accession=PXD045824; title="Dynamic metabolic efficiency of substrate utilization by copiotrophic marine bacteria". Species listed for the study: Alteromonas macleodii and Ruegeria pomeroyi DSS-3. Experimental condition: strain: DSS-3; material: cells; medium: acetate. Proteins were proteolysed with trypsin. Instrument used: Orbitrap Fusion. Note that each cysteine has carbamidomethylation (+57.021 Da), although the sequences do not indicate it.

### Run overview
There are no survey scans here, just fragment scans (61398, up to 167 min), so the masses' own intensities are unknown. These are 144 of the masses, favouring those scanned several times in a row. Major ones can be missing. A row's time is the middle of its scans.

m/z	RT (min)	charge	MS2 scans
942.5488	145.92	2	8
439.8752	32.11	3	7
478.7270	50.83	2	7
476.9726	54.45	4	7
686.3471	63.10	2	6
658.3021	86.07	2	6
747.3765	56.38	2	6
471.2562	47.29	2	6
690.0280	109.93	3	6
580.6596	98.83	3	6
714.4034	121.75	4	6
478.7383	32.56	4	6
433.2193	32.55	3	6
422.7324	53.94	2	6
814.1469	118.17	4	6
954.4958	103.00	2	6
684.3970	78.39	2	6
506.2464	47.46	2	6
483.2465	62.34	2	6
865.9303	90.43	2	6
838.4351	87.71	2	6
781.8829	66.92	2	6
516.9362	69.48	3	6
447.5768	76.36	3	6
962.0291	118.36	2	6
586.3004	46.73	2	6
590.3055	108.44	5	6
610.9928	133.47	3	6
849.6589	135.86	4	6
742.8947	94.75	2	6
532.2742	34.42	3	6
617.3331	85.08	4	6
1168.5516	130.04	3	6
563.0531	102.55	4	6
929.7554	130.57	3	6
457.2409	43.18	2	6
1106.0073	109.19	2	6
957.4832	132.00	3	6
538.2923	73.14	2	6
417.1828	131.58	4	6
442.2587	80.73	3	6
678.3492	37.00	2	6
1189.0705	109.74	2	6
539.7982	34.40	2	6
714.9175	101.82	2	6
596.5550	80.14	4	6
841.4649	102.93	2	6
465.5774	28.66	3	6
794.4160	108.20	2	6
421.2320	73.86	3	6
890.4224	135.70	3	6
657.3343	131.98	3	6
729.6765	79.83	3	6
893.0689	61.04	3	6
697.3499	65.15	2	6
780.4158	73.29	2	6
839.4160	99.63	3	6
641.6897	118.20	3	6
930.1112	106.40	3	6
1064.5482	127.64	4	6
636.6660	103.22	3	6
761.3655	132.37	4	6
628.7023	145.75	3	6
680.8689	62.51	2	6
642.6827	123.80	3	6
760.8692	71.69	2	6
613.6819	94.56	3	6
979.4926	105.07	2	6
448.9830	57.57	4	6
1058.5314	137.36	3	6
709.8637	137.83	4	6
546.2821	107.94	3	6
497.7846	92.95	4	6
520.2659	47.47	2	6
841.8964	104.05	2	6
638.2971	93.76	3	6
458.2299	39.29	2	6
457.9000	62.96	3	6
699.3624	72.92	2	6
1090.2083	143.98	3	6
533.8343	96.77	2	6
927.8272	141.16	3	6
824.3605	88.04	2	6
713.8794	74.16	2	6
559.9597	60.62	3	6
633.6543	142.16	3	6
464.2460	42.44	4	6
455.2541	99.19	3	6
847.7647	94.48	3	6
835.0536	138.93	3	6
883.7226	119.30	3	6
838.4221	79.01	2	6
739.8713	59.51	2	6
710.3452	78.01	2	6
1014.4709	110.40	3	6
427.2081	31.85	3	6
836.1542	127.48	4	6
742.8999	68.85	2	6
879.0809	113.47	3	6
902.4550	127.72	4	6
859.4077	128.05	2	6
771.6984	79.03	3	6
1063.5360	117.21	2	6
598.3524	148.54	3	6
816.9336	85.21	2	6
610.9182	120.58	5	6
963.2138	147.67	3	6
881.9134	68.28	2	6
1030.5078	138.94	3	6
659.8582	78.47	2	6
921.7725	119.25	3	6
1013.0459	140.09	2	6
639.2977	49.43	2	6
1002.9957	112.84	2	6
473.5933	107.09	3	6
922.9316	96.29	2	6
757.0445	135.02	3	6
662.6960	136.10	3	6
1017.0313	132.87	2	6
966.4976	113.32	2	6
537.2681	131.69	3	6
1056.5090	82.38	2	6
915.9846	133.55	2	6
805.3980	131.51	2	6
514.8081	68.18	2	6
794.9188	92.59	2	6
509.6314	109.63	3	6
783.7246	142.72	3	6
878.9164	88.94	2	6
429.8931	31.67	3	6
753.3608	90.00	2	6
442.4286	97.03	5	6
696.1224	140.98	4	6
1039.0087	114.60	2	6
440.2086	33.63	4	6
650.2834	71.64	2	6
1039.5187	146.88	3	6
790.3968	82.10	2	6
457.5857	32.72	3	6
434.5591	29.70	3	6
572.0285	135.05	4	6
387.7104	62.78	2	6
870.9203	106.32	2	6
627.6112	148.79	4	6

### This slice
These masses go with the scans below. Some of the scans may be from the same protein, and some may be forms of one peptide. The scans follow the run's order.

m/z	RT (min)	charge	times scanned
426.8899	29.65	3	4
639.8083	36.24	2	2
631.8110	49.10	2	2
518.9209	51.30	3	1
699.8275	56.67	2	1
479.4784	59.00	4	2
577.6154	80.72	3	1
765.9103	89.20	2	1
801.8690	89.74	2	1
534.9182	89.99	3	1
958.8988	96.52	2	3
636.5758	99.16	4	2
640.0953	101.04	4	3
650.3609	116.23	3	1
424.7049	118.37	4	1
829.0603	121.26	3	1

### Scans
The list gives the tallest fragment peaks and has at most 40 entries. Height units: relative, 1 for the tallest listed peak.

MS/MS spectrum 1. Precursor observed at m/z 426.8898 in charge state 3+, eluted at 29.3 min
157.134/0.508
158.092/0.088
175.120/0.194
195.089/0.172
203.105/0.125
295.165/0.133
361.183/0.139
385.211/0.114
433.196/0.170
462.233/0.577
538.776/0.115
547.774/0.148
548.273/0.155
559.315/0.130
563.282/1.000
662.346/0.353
Proposed peptides:
- ALHGTHVTTGER (very strong, 99%)
Marked peaks:
- a2, 157.134
- y1-17, 158.092
- y1, 175.120
- int HG, 195.089
- int TT, 203.105
- y3, 361.183
- int HGTH, 433.196
- y4, 462.233
- y10(2+), 547.774
- y10(2+) isotope, 548.273
- y5, 563.282
- y6, 662.346

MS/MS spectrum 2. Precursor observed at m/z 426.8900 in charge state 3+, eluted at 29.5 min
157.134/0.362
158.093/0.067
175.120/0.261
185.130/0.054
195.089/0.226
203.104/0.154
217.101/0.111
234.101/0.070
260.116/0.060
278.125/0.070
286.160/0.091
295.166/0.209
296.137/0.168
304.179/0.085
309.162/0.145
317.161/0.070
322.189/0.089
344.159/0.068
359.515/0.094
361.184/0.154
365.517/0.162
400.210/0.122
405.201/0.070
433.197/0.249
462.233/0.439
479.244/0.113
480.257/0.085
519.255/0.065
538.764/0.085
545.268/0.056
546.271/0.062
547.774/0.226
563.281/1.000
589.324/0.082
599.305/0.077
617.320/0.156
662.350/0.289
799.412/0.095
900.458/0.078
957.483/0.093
The same precursor as scan 1 and at about the same time. Shared peaks include scan 1's y1, y3, y4, y5, y6 and y10(2+).
Proposed peptides:
- ALHGTHVTTGER (very strong, 99%)
Marked peaks:
- a2, 157.134
- y1-17, 158.093
- y1, 175.120
- b2, 185.130
- int HG, 195.089
- int TT, 203.104
- int HGT-18, 278.125
- int HGT, 296.137
- b3-18, 304.179
- b6(2+), 309.162
- b3, 322.189
- y3-17, 344.159
- y3, 361.184
- y10(3+), 365.517
- y7(2+), 400.210
- int HGTH, 433.197
- y4, 462.233
- y9(2+), 479.244
- b5, 480.257
- y10-18(2+), 538.764
- y5-18, 545.268
- y10(2+), 547.774
- y5, 563.281
- a6, 589.324
- b6-18, 599.305
- b6, 617.320
- y6, 662.350
- y7, 799.412
- y8, 900.458
- y9, 957.483

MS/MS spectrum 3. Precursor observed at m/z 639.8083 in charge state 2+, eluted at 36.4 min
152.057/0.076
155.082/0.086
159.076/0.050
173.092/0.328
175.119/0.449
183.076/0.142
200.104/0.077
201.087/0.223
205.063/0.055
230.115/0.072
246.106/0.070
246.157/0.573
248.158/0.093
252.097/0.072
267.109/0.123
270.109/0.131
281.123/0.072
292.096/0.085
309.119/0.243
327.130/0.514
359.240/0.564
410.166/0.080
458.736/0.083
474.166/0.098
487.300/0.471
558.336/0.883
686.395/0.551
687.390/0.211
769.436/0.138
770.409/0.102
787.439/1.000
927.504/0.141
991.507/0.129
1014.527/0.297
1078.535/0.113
Proposed peptides:
- EASGM(ox)TQAQLAR (very strong, 99%)
Marked peaks:
- int AS, 159.076
- a2, 173.092
- y1, 175.119
- b2-18, 183.076
- int QA, 200.104
- b2, 201.087
- int GM(ox), 205.063
- int TQ, 230.115
- y2, 246.157
- b3-18, 270.109
- int SGM(ox), 292.096
- b4-18, 327.130
- y3, 359.240
- y8-18(2+), 458.736
- b5-18, 474.166
- y4, 487.300
- y5, 558.336
- y6, 686.395
- y7-18, 769.436
- y7-17, 770.409
- y7, 787.439
- y9-64, 927.504
- y9, 991.507
- y10-64, 1014.527
- y10, 1078.535

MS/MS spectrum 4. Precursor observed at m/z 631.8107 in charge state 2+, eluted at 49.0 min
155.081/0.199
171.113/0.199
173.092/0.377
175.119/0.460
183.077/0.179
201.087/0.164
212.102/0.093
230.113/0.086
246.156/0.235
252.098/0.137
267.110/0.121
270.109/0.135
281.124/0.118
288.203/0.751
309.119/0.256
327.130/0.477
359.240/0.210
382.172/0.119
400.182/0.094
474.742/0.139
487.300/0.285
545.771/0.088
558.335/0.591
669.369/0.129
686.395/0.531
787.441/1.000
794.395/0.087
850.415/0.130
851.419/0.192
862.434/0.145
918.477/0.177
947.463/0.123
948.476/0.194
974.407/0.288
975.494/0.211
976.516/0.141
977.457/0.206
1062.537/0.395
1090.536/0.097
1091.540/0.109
Compared with scan 3, this peptide measures about 16.00 Da lighter. Shared peaks include scan 3's b2, y1, y2, y3, y4, y5, y6 and y7. Moved by the same mass: scan 3's y10 to 1062.537.
Proposed peptides:
- EASGMTQAQLAR (very strong, 99%)
Marked peaks:
- a2, 173.092
- y1, 175.119
- b2-18, 183.077
- b2, 201.087
- int TQ-18, 212.102
- int TQ, 230.113
- y2, 246.156
- b3-18, 270.109
- b4-18, 327.130
- y3, 359.240
- y4, 487.300
- y5, 558.335
- y6-17, 669.369
- y6, 686.395
- y7, 787.441
- y8, 918.477
- y10, 1062.537

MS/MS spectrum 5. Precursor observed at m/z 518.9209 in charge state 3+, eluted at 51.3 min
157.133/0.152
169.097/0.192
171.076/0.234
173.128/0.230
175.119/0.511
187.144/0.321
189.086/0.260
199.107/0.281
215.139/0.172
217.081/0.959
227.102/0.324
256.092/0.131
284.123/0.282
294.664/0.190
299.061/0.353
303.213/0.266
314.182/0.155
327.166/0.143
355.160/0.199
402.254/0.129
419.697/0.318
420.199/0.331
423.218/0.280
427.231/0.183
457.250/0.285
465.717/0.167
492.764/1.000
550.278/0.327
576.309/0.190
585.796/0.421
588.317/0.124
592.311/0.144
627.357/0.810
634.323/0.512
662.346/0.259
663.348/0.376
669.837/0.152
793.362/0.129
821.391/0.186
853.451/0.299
Proposed peptides:
- TDAPADAPLDADARR (very strong, 99%)
Marked peaks:
- int AP, 169.097
- y1, 175.119
- a2, 189.086
- b2, 217.081
- int DAP, 284.123
- y5(2+), 294.664
- int DAPA, 355.160
- y3, 402.254
- y12(3+), 423.218
- y8(2+), 457.250
- y9(2+), 492.764
- y10(2+), 550.278
- y11(2+), 585.796
- y5, 588.317
- y12(2+), 634.323
- y13(2+), 669.837

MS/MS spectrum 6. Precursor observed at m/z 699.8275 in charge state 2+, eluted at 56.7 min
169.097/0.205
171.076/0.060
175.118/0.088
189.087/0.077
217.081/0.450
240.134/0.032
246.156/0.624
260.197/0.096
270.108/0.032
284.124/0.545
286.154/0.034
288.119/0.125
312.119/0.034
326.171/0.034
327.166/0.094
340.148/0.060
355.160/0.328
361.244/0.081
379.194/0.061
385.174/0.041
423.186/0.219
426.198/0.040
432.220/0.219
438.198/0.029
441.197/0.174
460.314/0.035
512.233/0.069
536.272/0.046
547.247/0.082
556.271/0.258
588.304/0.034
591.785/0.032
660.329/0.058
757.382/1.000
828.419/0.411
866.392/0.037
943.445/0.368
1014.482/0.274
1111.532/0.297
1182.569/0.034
Against scan 5, this peptide measures about 156.10 Da lighter. Shared peaks include that scan's b2 and y1. Moved by the same mass, divided by the ion's charge: that scan's y3 to 246.156 (y2 here), y5 to 432.220 (y4 here), y8(2+) to 379.194 (y7(2+) here), y12(2+) to 556.271 (y11(2+) here), y13(2+) to 591.785 (y12(2+) here).
Proposed peptides:
- TDAPADAPLDADAR (very strong, 99%)
Marked peaks:
- int AP, 169.097
- y1, 175.118
- a2, 189.087
- b2, 217.081
- int APA, 240.134
- y2, 246.156
- b3-18, 270.108
- int DAP, 284.124
- b3, 288.119
- int PLD, 326.171
- int DAPA, 355.160
- y7(2+), 379.194
- b4, 385.174
- y4, 432.220
- b5-18, 438.198
- int PLDAD, 512.233
- y5, 547.247
- y11(2+), 556.271
- y12(2+), 591.785
- y6, 660.329
- y7, 757.382
- y8, 828.419
- y9, 943.445
- y10, 1014.482
- y11, 1111.532
- y12, 1182.569

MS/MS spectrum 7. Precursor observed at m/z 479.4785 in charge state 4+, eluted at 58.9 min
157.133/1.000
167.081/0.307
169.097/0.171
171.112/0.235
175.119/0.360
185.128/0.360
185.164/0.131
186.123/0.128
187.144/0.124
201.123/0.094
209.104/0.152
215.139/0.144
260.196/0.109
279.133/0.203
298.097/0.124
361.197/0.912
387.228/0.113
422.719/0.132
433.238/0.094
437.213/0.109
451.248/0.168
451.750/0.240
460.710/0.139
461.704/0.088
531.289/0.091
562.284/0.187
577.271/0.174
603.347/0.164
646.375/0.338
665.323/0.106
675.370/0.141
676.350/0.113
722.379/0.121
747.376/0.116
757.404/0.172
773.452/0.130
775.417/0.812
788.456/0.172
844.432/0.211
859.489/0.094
Proposed peptides:
- QMVCHETGKPAVTDWR (strong, 90%)
Marked peaks:
- y1, 175.119
- y2, 361.197
- y7(2+), 422.719
- y4, 577.271
- y5, 676.350
- y6, 747.376
- y7, 844.432

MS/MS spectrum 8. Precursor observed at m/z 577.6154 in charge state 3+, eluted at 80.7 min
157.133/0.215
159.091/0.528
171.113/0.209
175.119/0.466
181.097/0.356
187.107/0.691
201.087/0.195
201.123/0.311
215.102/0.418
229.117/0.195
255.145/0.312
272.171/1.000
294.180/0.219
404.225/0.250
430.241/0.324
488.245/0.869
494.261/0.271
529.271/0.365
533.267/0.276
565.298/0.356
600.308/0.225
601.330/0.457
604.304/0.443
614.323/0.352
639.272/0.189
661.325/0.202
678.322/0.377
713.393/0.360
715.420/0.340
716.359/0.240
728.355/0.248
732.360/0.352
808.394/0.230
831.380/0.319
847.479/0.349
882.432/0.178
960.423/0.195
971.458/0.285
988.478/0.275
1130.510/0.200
Proposed peptides:
- KATINGWEDDLSEPR (very strong, 99%)
Marked peaks:
- immonium W, 159.091
- y1, 175.119
- y2-17, 255.145
- y2, 272.171
- y4, 488.245
- y5, 601.330
- y6, 716.359
- y7, 831.380
- y8, 960.423
- b10, 1130.510
Likely also present: DVLSAAGMGAQQAETAGR, charge 3, m/z 578.28; its peaks: b2 215.102, y4 404.225, y5 533.267, y6 604.304, y7 732.360, y10 988.478

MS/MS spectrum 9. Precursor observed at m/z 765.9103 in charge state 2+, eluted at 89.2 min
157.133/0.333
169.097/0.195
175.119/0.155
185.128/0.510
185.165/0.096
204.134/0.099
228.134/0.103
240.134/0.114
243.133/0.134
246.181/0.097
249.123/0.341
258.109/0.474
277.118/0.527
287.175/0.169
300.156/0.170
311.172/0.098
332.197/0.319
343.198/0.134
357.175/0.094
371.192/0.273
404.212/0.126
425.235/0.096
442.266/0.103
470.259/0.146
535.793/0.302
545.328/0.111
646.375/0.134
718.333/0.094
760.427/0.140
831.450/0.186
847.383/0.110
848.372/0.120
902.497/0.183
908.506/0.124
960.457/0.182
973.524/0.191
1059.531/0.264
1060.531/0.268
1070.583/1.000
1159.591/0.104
Proposed peptides:
- ALFEPAAANTGIEVK (very strong, 99%)
Marked peaks:
- a2, 157.133
- int PA, 169.097
- b2, 185.128
- int PAA, 240.134
- int IE, 243.133
- y2, 246.181
- int FE-28, 249.123
- int FE, 277.118
- int GIE, 300.156
- int PAAA, 311.172
- b3, 332.197
- y11(2+), 535.793
- y5, 545.328
- y6, 646.375
- y8, 831.450
- y9, 902.497
- y10, 973.524
- y11, 1070.583
Likely also present: AGELVVIENAEAEGK, charge 2, m/z 764.89; its peaks: y2 204.134, b3 258.109, b4 371.192, y4 404.212, b5 470.259, y7 718.333, y8 847.383, y9 960.457, y10 1059.531

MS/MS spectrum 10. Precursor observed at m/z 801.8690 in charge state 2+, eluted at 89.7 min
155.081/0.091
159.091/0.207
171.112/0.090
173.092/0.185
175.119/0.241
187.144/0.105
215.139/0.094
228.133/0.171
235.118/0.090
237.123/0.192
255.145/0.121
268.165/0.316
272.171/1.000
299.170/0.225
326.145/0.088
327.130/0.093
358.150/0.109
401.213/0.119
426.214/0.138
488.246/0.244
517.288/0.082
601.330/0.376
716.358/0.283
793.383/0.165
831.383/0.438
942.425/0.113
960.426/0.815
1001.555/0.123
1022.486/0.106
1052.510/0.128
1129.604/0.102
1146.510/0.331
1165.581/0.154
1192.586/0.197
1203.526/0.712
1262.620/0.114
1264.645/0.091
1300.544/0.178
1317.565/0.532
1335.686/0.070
Compared with scan 8, the neutral mass is about 128.10 Da lighter. Shared peaks include scan 8's y1, y2, y4, y5, y6, y7 and y8.
Proposed peptides:
- ATINGWEDDLSEPR (very strong, 99%)
Marked peaks:
- b2-18, 155.081
- immonium W, 159.091
- b2, 173.092
- y1, 175.119
- int TI-28, 187.144
- int TI, 215.139
- int IN, 228.133
- y2-17, 255.145
- b3-18, 268.165
- y2, 272.171
- int NGW, 358.150
- y3, 401.213
- y4, 488.246
- y5, 601.330
- y6, 716.358
- y7, 831.383
- y8, 960.426
- y9, 1146.510
- y10, 1203.526
- y11-17, 1300.544
- y11, 1317.565

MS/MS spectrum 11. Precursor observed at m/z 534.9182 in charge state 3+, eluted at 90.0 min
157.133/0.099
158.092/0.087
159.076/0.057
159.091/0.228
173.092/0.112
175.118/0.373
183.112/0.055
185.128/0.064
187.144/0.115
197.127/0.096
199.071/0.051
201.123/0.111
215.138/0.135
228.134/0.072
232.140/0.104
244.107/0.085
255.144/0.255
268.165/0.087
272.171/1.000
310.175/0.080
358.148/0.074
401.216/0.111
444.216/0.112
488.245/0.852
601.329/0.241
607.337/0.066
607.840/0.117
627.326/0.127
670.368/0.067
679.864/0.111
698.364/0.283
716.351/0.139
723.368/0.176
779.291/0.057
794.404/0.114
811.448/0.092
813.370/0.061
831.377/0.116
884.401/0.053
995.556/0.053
The same neutral mass as scan 10, in a different charge state and at about the same time. Recurring here: that scan's b2, y1, y2, y3, y4, y5, y6 and y7.
Proposed peptides:
- ATINGWEDDLSEPR (very strong, 99%)
Marked peaks:
- y1-17, 158.092
- immonium W, 159.091
- b2, 173.092
- y1, 175.118
- int LS-18, 183.112
- int TI-28, 187.144
- int TI-18, 197.127
- int LS, 201.123
- int TI, 215.138
- int IN, 228.134
- int GW, 244.107
- y2-17, 255.144
- b3-18, 268.165
- y2, 272.171
- int NGW, 358.148
- y3, 401.216
- y4, 488.245
- y5, 601.329
- y6, 716.351
- y7-18, 813.370
- y7, 831.377

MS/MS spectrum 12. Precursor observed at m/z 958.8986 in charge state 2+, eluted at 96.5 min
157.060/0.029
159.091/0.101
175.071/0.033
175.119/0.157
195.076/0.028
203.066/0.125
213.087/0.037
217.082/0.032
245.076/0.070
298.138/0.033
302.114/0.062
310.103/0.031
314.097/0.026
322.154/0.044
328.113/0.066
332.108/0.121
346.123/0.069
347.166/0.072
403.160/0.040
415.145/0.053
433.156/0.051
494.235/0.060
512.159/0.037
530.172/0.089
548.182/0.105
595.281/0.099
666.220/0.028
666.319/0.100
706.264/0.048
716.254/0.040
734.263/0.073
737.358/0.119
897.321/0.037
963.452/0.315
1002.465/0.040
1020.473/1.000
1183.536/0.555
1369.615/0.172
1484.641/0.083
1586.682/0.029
Proposed peptides:
- SDETDWYGPEAATFGDR (very strong, 99%)
Marked peaks:
- immonium W, 159.091
- a2, 175.071
- y1, 175.119
- b2, 203.066
- int TD, 217.082
- int DE, 245.076
- int PEA, 298.138
- int DW, 302.114
- b3-18, 314.097
- int DET-18, 328.113
- b3, 332.108
- int DET, 346.123
- y3, 347.166
- int TDW, 403.160
- b4-18, 415.145
- b4, 433.156
- y4, 494.235
- b5-18, 530.172
- b5, 548.182
- y5, 595.281
- y6, 666.319
- a6, 706.264
- b6-18, 716.254
- b6, 734.263
- y7, 737.358
- b7, 897.321
- y9, 963.452
- y10-18, 1002.465
- y10, 1020.473
- y11, 1183.536
- y12, 1369.615
- y13, 1484.641

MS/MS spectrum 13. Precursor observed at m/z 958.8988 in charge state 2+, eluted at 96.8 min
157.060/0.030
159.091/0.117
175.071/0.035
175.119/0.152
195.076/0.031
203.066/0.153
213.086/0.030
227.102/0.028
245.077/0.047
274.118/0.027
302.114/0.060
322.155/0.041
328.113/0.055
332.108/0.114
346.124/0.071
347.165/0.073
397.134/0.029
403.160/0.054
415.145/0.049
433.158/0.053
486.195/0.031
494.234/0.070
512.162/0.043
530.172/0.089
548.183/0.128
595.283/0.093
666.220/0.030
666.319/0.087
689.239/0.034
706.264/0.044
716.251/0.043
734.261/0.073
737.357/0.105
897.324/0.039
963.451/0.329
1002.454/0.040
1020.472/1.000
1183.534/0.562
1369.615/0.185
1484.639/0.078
The same precursor as scan 12 and at about the same time. Recurring here: that scan's y5, y6, y7, y9, y10, y11, y12 and y13.
Proposed peptides:
- SDETDWYGPEAATFGDR (very strong, 99%)
Marked peaks:
- immonium W, 159.091
- a2, 175.071
- y1, 175.119
- b2, 203.066
- int PE, 227.102
- int DE, 245.077
- int DW-28, 274.118
- int DW, 302.114
- int DET-18, 328.113
- b3, 332.108
- int DET, 346.124
- y3, 347.165
- int TDW, 403.160
- b4-18, 415.145
- b4, 433.158
- y4, 494.234
- b5-18, 530.172
- b5, 548.183
- y5, 595.283
- y6, 666.319
- a6, 706.264
- b6-18, 716.251
- b6, 734.261
- y7, 737.357
- b7, 897.324
- y9, 963.451
- y10-18, 1002.454
- y10, 1020.472
- y11, 1183.534
- y12, 1369.615
- y13, 1484.639

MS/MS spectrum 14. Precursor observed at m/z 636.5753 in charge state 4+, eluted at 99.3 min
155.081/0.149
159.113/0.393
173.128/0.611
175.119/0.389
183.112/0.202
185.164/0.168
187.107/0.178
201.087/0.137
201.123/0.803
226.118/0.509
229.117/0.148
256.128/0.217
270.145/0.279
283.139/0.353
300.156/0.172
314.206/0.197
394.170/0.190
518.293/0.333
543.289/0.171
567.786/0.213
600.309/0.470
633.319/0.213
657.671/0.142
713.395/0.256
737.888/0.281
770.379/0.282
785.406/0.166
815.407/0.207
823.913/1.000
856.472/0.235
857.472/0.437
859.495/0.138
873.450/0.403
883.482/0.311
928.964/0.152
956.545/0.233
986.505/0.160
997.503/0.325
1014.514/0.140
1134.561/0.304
Proposed peptides:
- ISSVEGPQVGDLNLHNLHDLTER (very strong, 99%)
Marked peaks:
- int GP, 155.081
- int SV-28, 159.113
- a2, 173.128
- y1, 175.119
- b2-18, 183.112
- int SV, 187.107
- b2, 201.123
- int PQ, 226.118
- int VE, 229.117
- b3-18, 270.145
- int GPQ, 283.139
- y4, 518.293
- y9(2+), 567.786
- y5, 633.319
- y17(3+), 657.671
- y12(2+), 737.888
- y6, 770.379
- y14-17(2+), 815.407
- y14(2+), 823.913
- y15(2+), 873.450
- y16-17(2+), 928.964
- y8, 997.503
- y18(2+), 1014.514
- y9, 1134.561

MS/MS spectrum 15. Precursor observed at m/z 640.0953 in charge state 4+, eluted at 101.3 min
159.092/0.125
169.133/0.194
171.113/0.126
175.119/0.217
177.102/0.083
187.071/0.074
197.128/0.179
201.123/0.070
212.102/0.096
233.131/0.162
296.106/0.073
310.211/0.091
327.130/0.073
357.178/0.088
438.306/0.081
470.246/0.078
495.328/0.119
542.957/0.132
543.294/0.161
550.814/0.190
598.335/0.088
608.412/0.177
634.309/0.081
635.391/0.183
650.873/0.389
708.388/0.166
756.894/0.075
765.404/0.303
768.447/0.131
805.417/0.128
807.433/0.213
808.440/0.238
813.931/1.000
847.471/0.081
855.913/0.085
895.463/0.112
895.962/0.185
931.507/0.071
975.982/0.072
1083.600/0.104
Proposed peptides:
- AVKPVICYPNDSLPRPDLALYR (very strong, 99%)
Marked peaks:
- int PV-28, 169.133
- b2, 171.113
- y1, 175.119
- int PV, 197.128
- int SL, 201.123
- int PN, 212.102
- int PVI, 310.211
- int PND, 327.130
- int KPVI, 438.306
- int PVIC, 470.246
- b5, 495.328
- y14(3+), 542.957
- y14(3+) isotope, 543.294
- y9(2+), 550.814
- b6, 608.412
- y5, 635.391
- y11(2+), 650.873
- y12(2+), 708.388
- y13-17(2+), 756.894
- y13(2+), 765.404
- b7, 768.447
- y14-17(2+), 805.417
- y14(2+), 813.931
- y7, 847.471
- y15(2+), 895.463
- b16-17(2+), 895.962
- b8, 931.507
- y9-17, 1083.600

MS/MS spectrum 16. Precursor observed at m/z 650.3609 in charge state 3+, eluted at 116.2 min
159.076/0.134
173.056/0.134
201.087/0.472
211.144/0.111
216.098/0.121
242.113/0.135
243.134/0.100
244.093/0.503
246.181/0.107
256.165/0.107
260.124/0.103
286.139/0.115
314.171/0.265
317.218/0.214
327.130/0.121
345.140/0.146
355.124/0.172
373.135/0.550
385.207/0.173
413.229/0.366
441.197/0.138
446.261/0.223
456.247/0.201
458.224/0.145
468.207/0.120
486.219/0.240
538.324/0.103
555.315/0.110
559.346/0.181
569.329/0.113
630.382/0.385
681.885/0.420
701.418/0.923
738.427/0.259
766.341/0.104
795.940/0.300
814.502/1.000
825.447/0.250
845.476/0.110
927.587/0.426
Proposed peptides:
- TGTVDLPLIVDWPNRPR (strong, 90%)
Marked peaks:
- b2, 159.076
- b3-18, 242.113
- b3, 260.124
- y6(2+), 413.229
- int PLIVD, 538.324
- y11(2+), 681.885
- y12(2+), 738.427
- y13(2+), 795.940
- y6, 825.447
- y14(2+), 845.476
Likely also present: GDAEILAAIEAVK, charge 2, m/z 650.36; its peaks: b2 173.056, b3 244.093, y2 246.181, y3 317.218, b4 373.135, y4 446.261, b5 486.219, y5 559.346, y6 630.382, y7 701.418, y8 814.502, y9 927.587

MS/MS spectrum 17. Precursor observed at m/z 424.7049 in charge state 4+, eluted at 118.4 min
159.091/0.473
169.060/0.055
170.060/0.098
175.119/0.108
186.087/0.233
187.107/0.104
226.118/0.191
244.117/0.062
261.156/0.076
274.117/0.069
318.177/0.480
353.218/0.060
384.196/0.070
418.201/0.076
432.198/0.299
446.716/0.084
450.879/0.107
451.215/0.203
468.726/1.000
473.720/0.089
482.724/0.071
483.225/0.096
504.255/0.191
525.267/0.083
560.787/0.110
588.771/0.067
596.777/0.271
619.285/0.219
Proposed peptides: unknown

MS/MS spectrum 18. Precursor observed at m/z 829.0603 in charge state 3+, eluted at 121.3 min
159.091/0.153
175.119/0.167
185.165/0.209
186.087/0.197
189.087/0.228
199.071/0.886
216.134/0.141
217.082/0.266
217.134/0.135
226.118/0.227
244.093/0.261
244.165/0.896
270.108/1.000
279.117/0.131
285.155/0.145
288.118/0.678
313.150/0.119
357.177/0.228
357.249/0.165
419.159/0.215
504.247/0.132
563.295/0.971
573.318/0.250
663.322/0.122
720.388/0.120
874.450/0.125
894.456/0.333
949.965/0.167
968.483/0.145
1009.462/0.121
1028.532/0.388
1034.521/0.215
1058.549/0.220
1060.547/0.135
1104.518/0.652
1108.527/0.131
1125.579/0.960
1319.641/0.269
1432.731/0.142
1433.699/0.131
Proposed peptides:
- DTAMMFLNEISKPEYQDDLPK (very strong, 99%)
Marked peaks:
- a2, 189.087
- b2-18, 199.071
- int SK, 216.134
- b2, 217.082
- int NE, 244.093
- y2, 244.165
- b3-18, 270.108
- int MF, 279.117
- b3, 288.118
- int LNE, 357.177
- y3, 357.249
- b4, 419.159
- int FLNE, 504.247
- y16(2+), 968.483
- y9, 1104.518
- y11, 1319.641
- y12, 1432.731

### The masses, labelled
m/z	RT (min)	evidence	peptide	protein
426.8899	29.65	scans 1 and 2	ALHGTHVTTGER	DUF1989 domain-containing protein (Q5LXE3)
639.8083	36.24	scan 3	EASGM(ox)TQAQLAR	DNA-binding protein, putative (Q5LTZ5)
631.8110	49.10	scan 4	EASGMTQAQLAR	DNA-binding protein, putative (Q5LTZ5)
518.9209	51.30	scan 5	TDAPADAPLDADARR	DUF1989 domain-containing protein (Q5LXE3)
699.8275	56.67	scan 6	TDAPADAPLDADAR	DUF1989 domain-containing protein (Q5LXE3)
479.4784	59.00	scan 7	QMVCHETGKPAVTDWR	rluA
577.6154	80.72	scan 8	KATINGWEDDLSEPR	DNA-binding protein, putative (Q5LTZ5)
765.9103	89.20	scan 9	ALFEPAAANTGIEVK	Spermidine/putrescine ABC transporter, periplasmic substrate-binding protein (Q5LKK0)
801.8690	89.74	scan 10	ATINGWEDDLSEPR	DNA-binding protein, putative (Q5LTZ5)
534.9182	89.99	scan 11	ATINGWEDDLSEPR	DNA-binding protein, putative (Q5LTZ5)
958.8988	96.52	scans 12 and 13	SDETDWYGPEAATFGDR	DNA-binding protein, putative (Q5LTZ5)
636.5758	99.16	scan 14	ISSVEGPQVGDLNLHNLHDLTER	DUF1989 domain-containing protein (Q5LXE3)
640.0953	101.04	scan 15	AVKPVICYPNDSLPRPDLALYR	DUF1989 domain-containing protein (Q5LXE3)
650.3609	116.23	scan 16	TGTVDLPLIVDWPNRPR	rluA
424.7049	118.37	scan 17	unlabelled	-
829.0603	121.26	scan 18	DTAMMFLNEISKPEYQDDLPK	Spermidine/putrescine ABC transporter, periplasmic substrate-binding protein (Q5LKK0)

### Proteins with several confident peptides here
- Scans 1, 2, 5, 6, 14 and 15: 5 peptides of DUF1989 domain-containing protein (SPO0365, Q5LXE3). These scans cover residues 2-38, 70-92 and 100-111 of its 285 residues.
- Scans 3, 4, 8, 10, 11, 12 and 13: 4 peptides of DNA-binding protein, putative (SPO1265, Q5LTZ5). These scans cover residues 2-18, 24-35 and 41-55 of its 130 residues.
- Scans 7 and 16: 2 peptides of Pseudouridine synthase (rluA, Q5LN20). These scans cover residues 106-138 of its 215 residues.
- Scans 9 and 18: 2 peptides of Spermidine/putrescine ABC transporter, periplasmic substrate-binding protein (SPOA0381, Q5LKK0). These scans cover residues 41-55 and 266-286 of its 346 residues.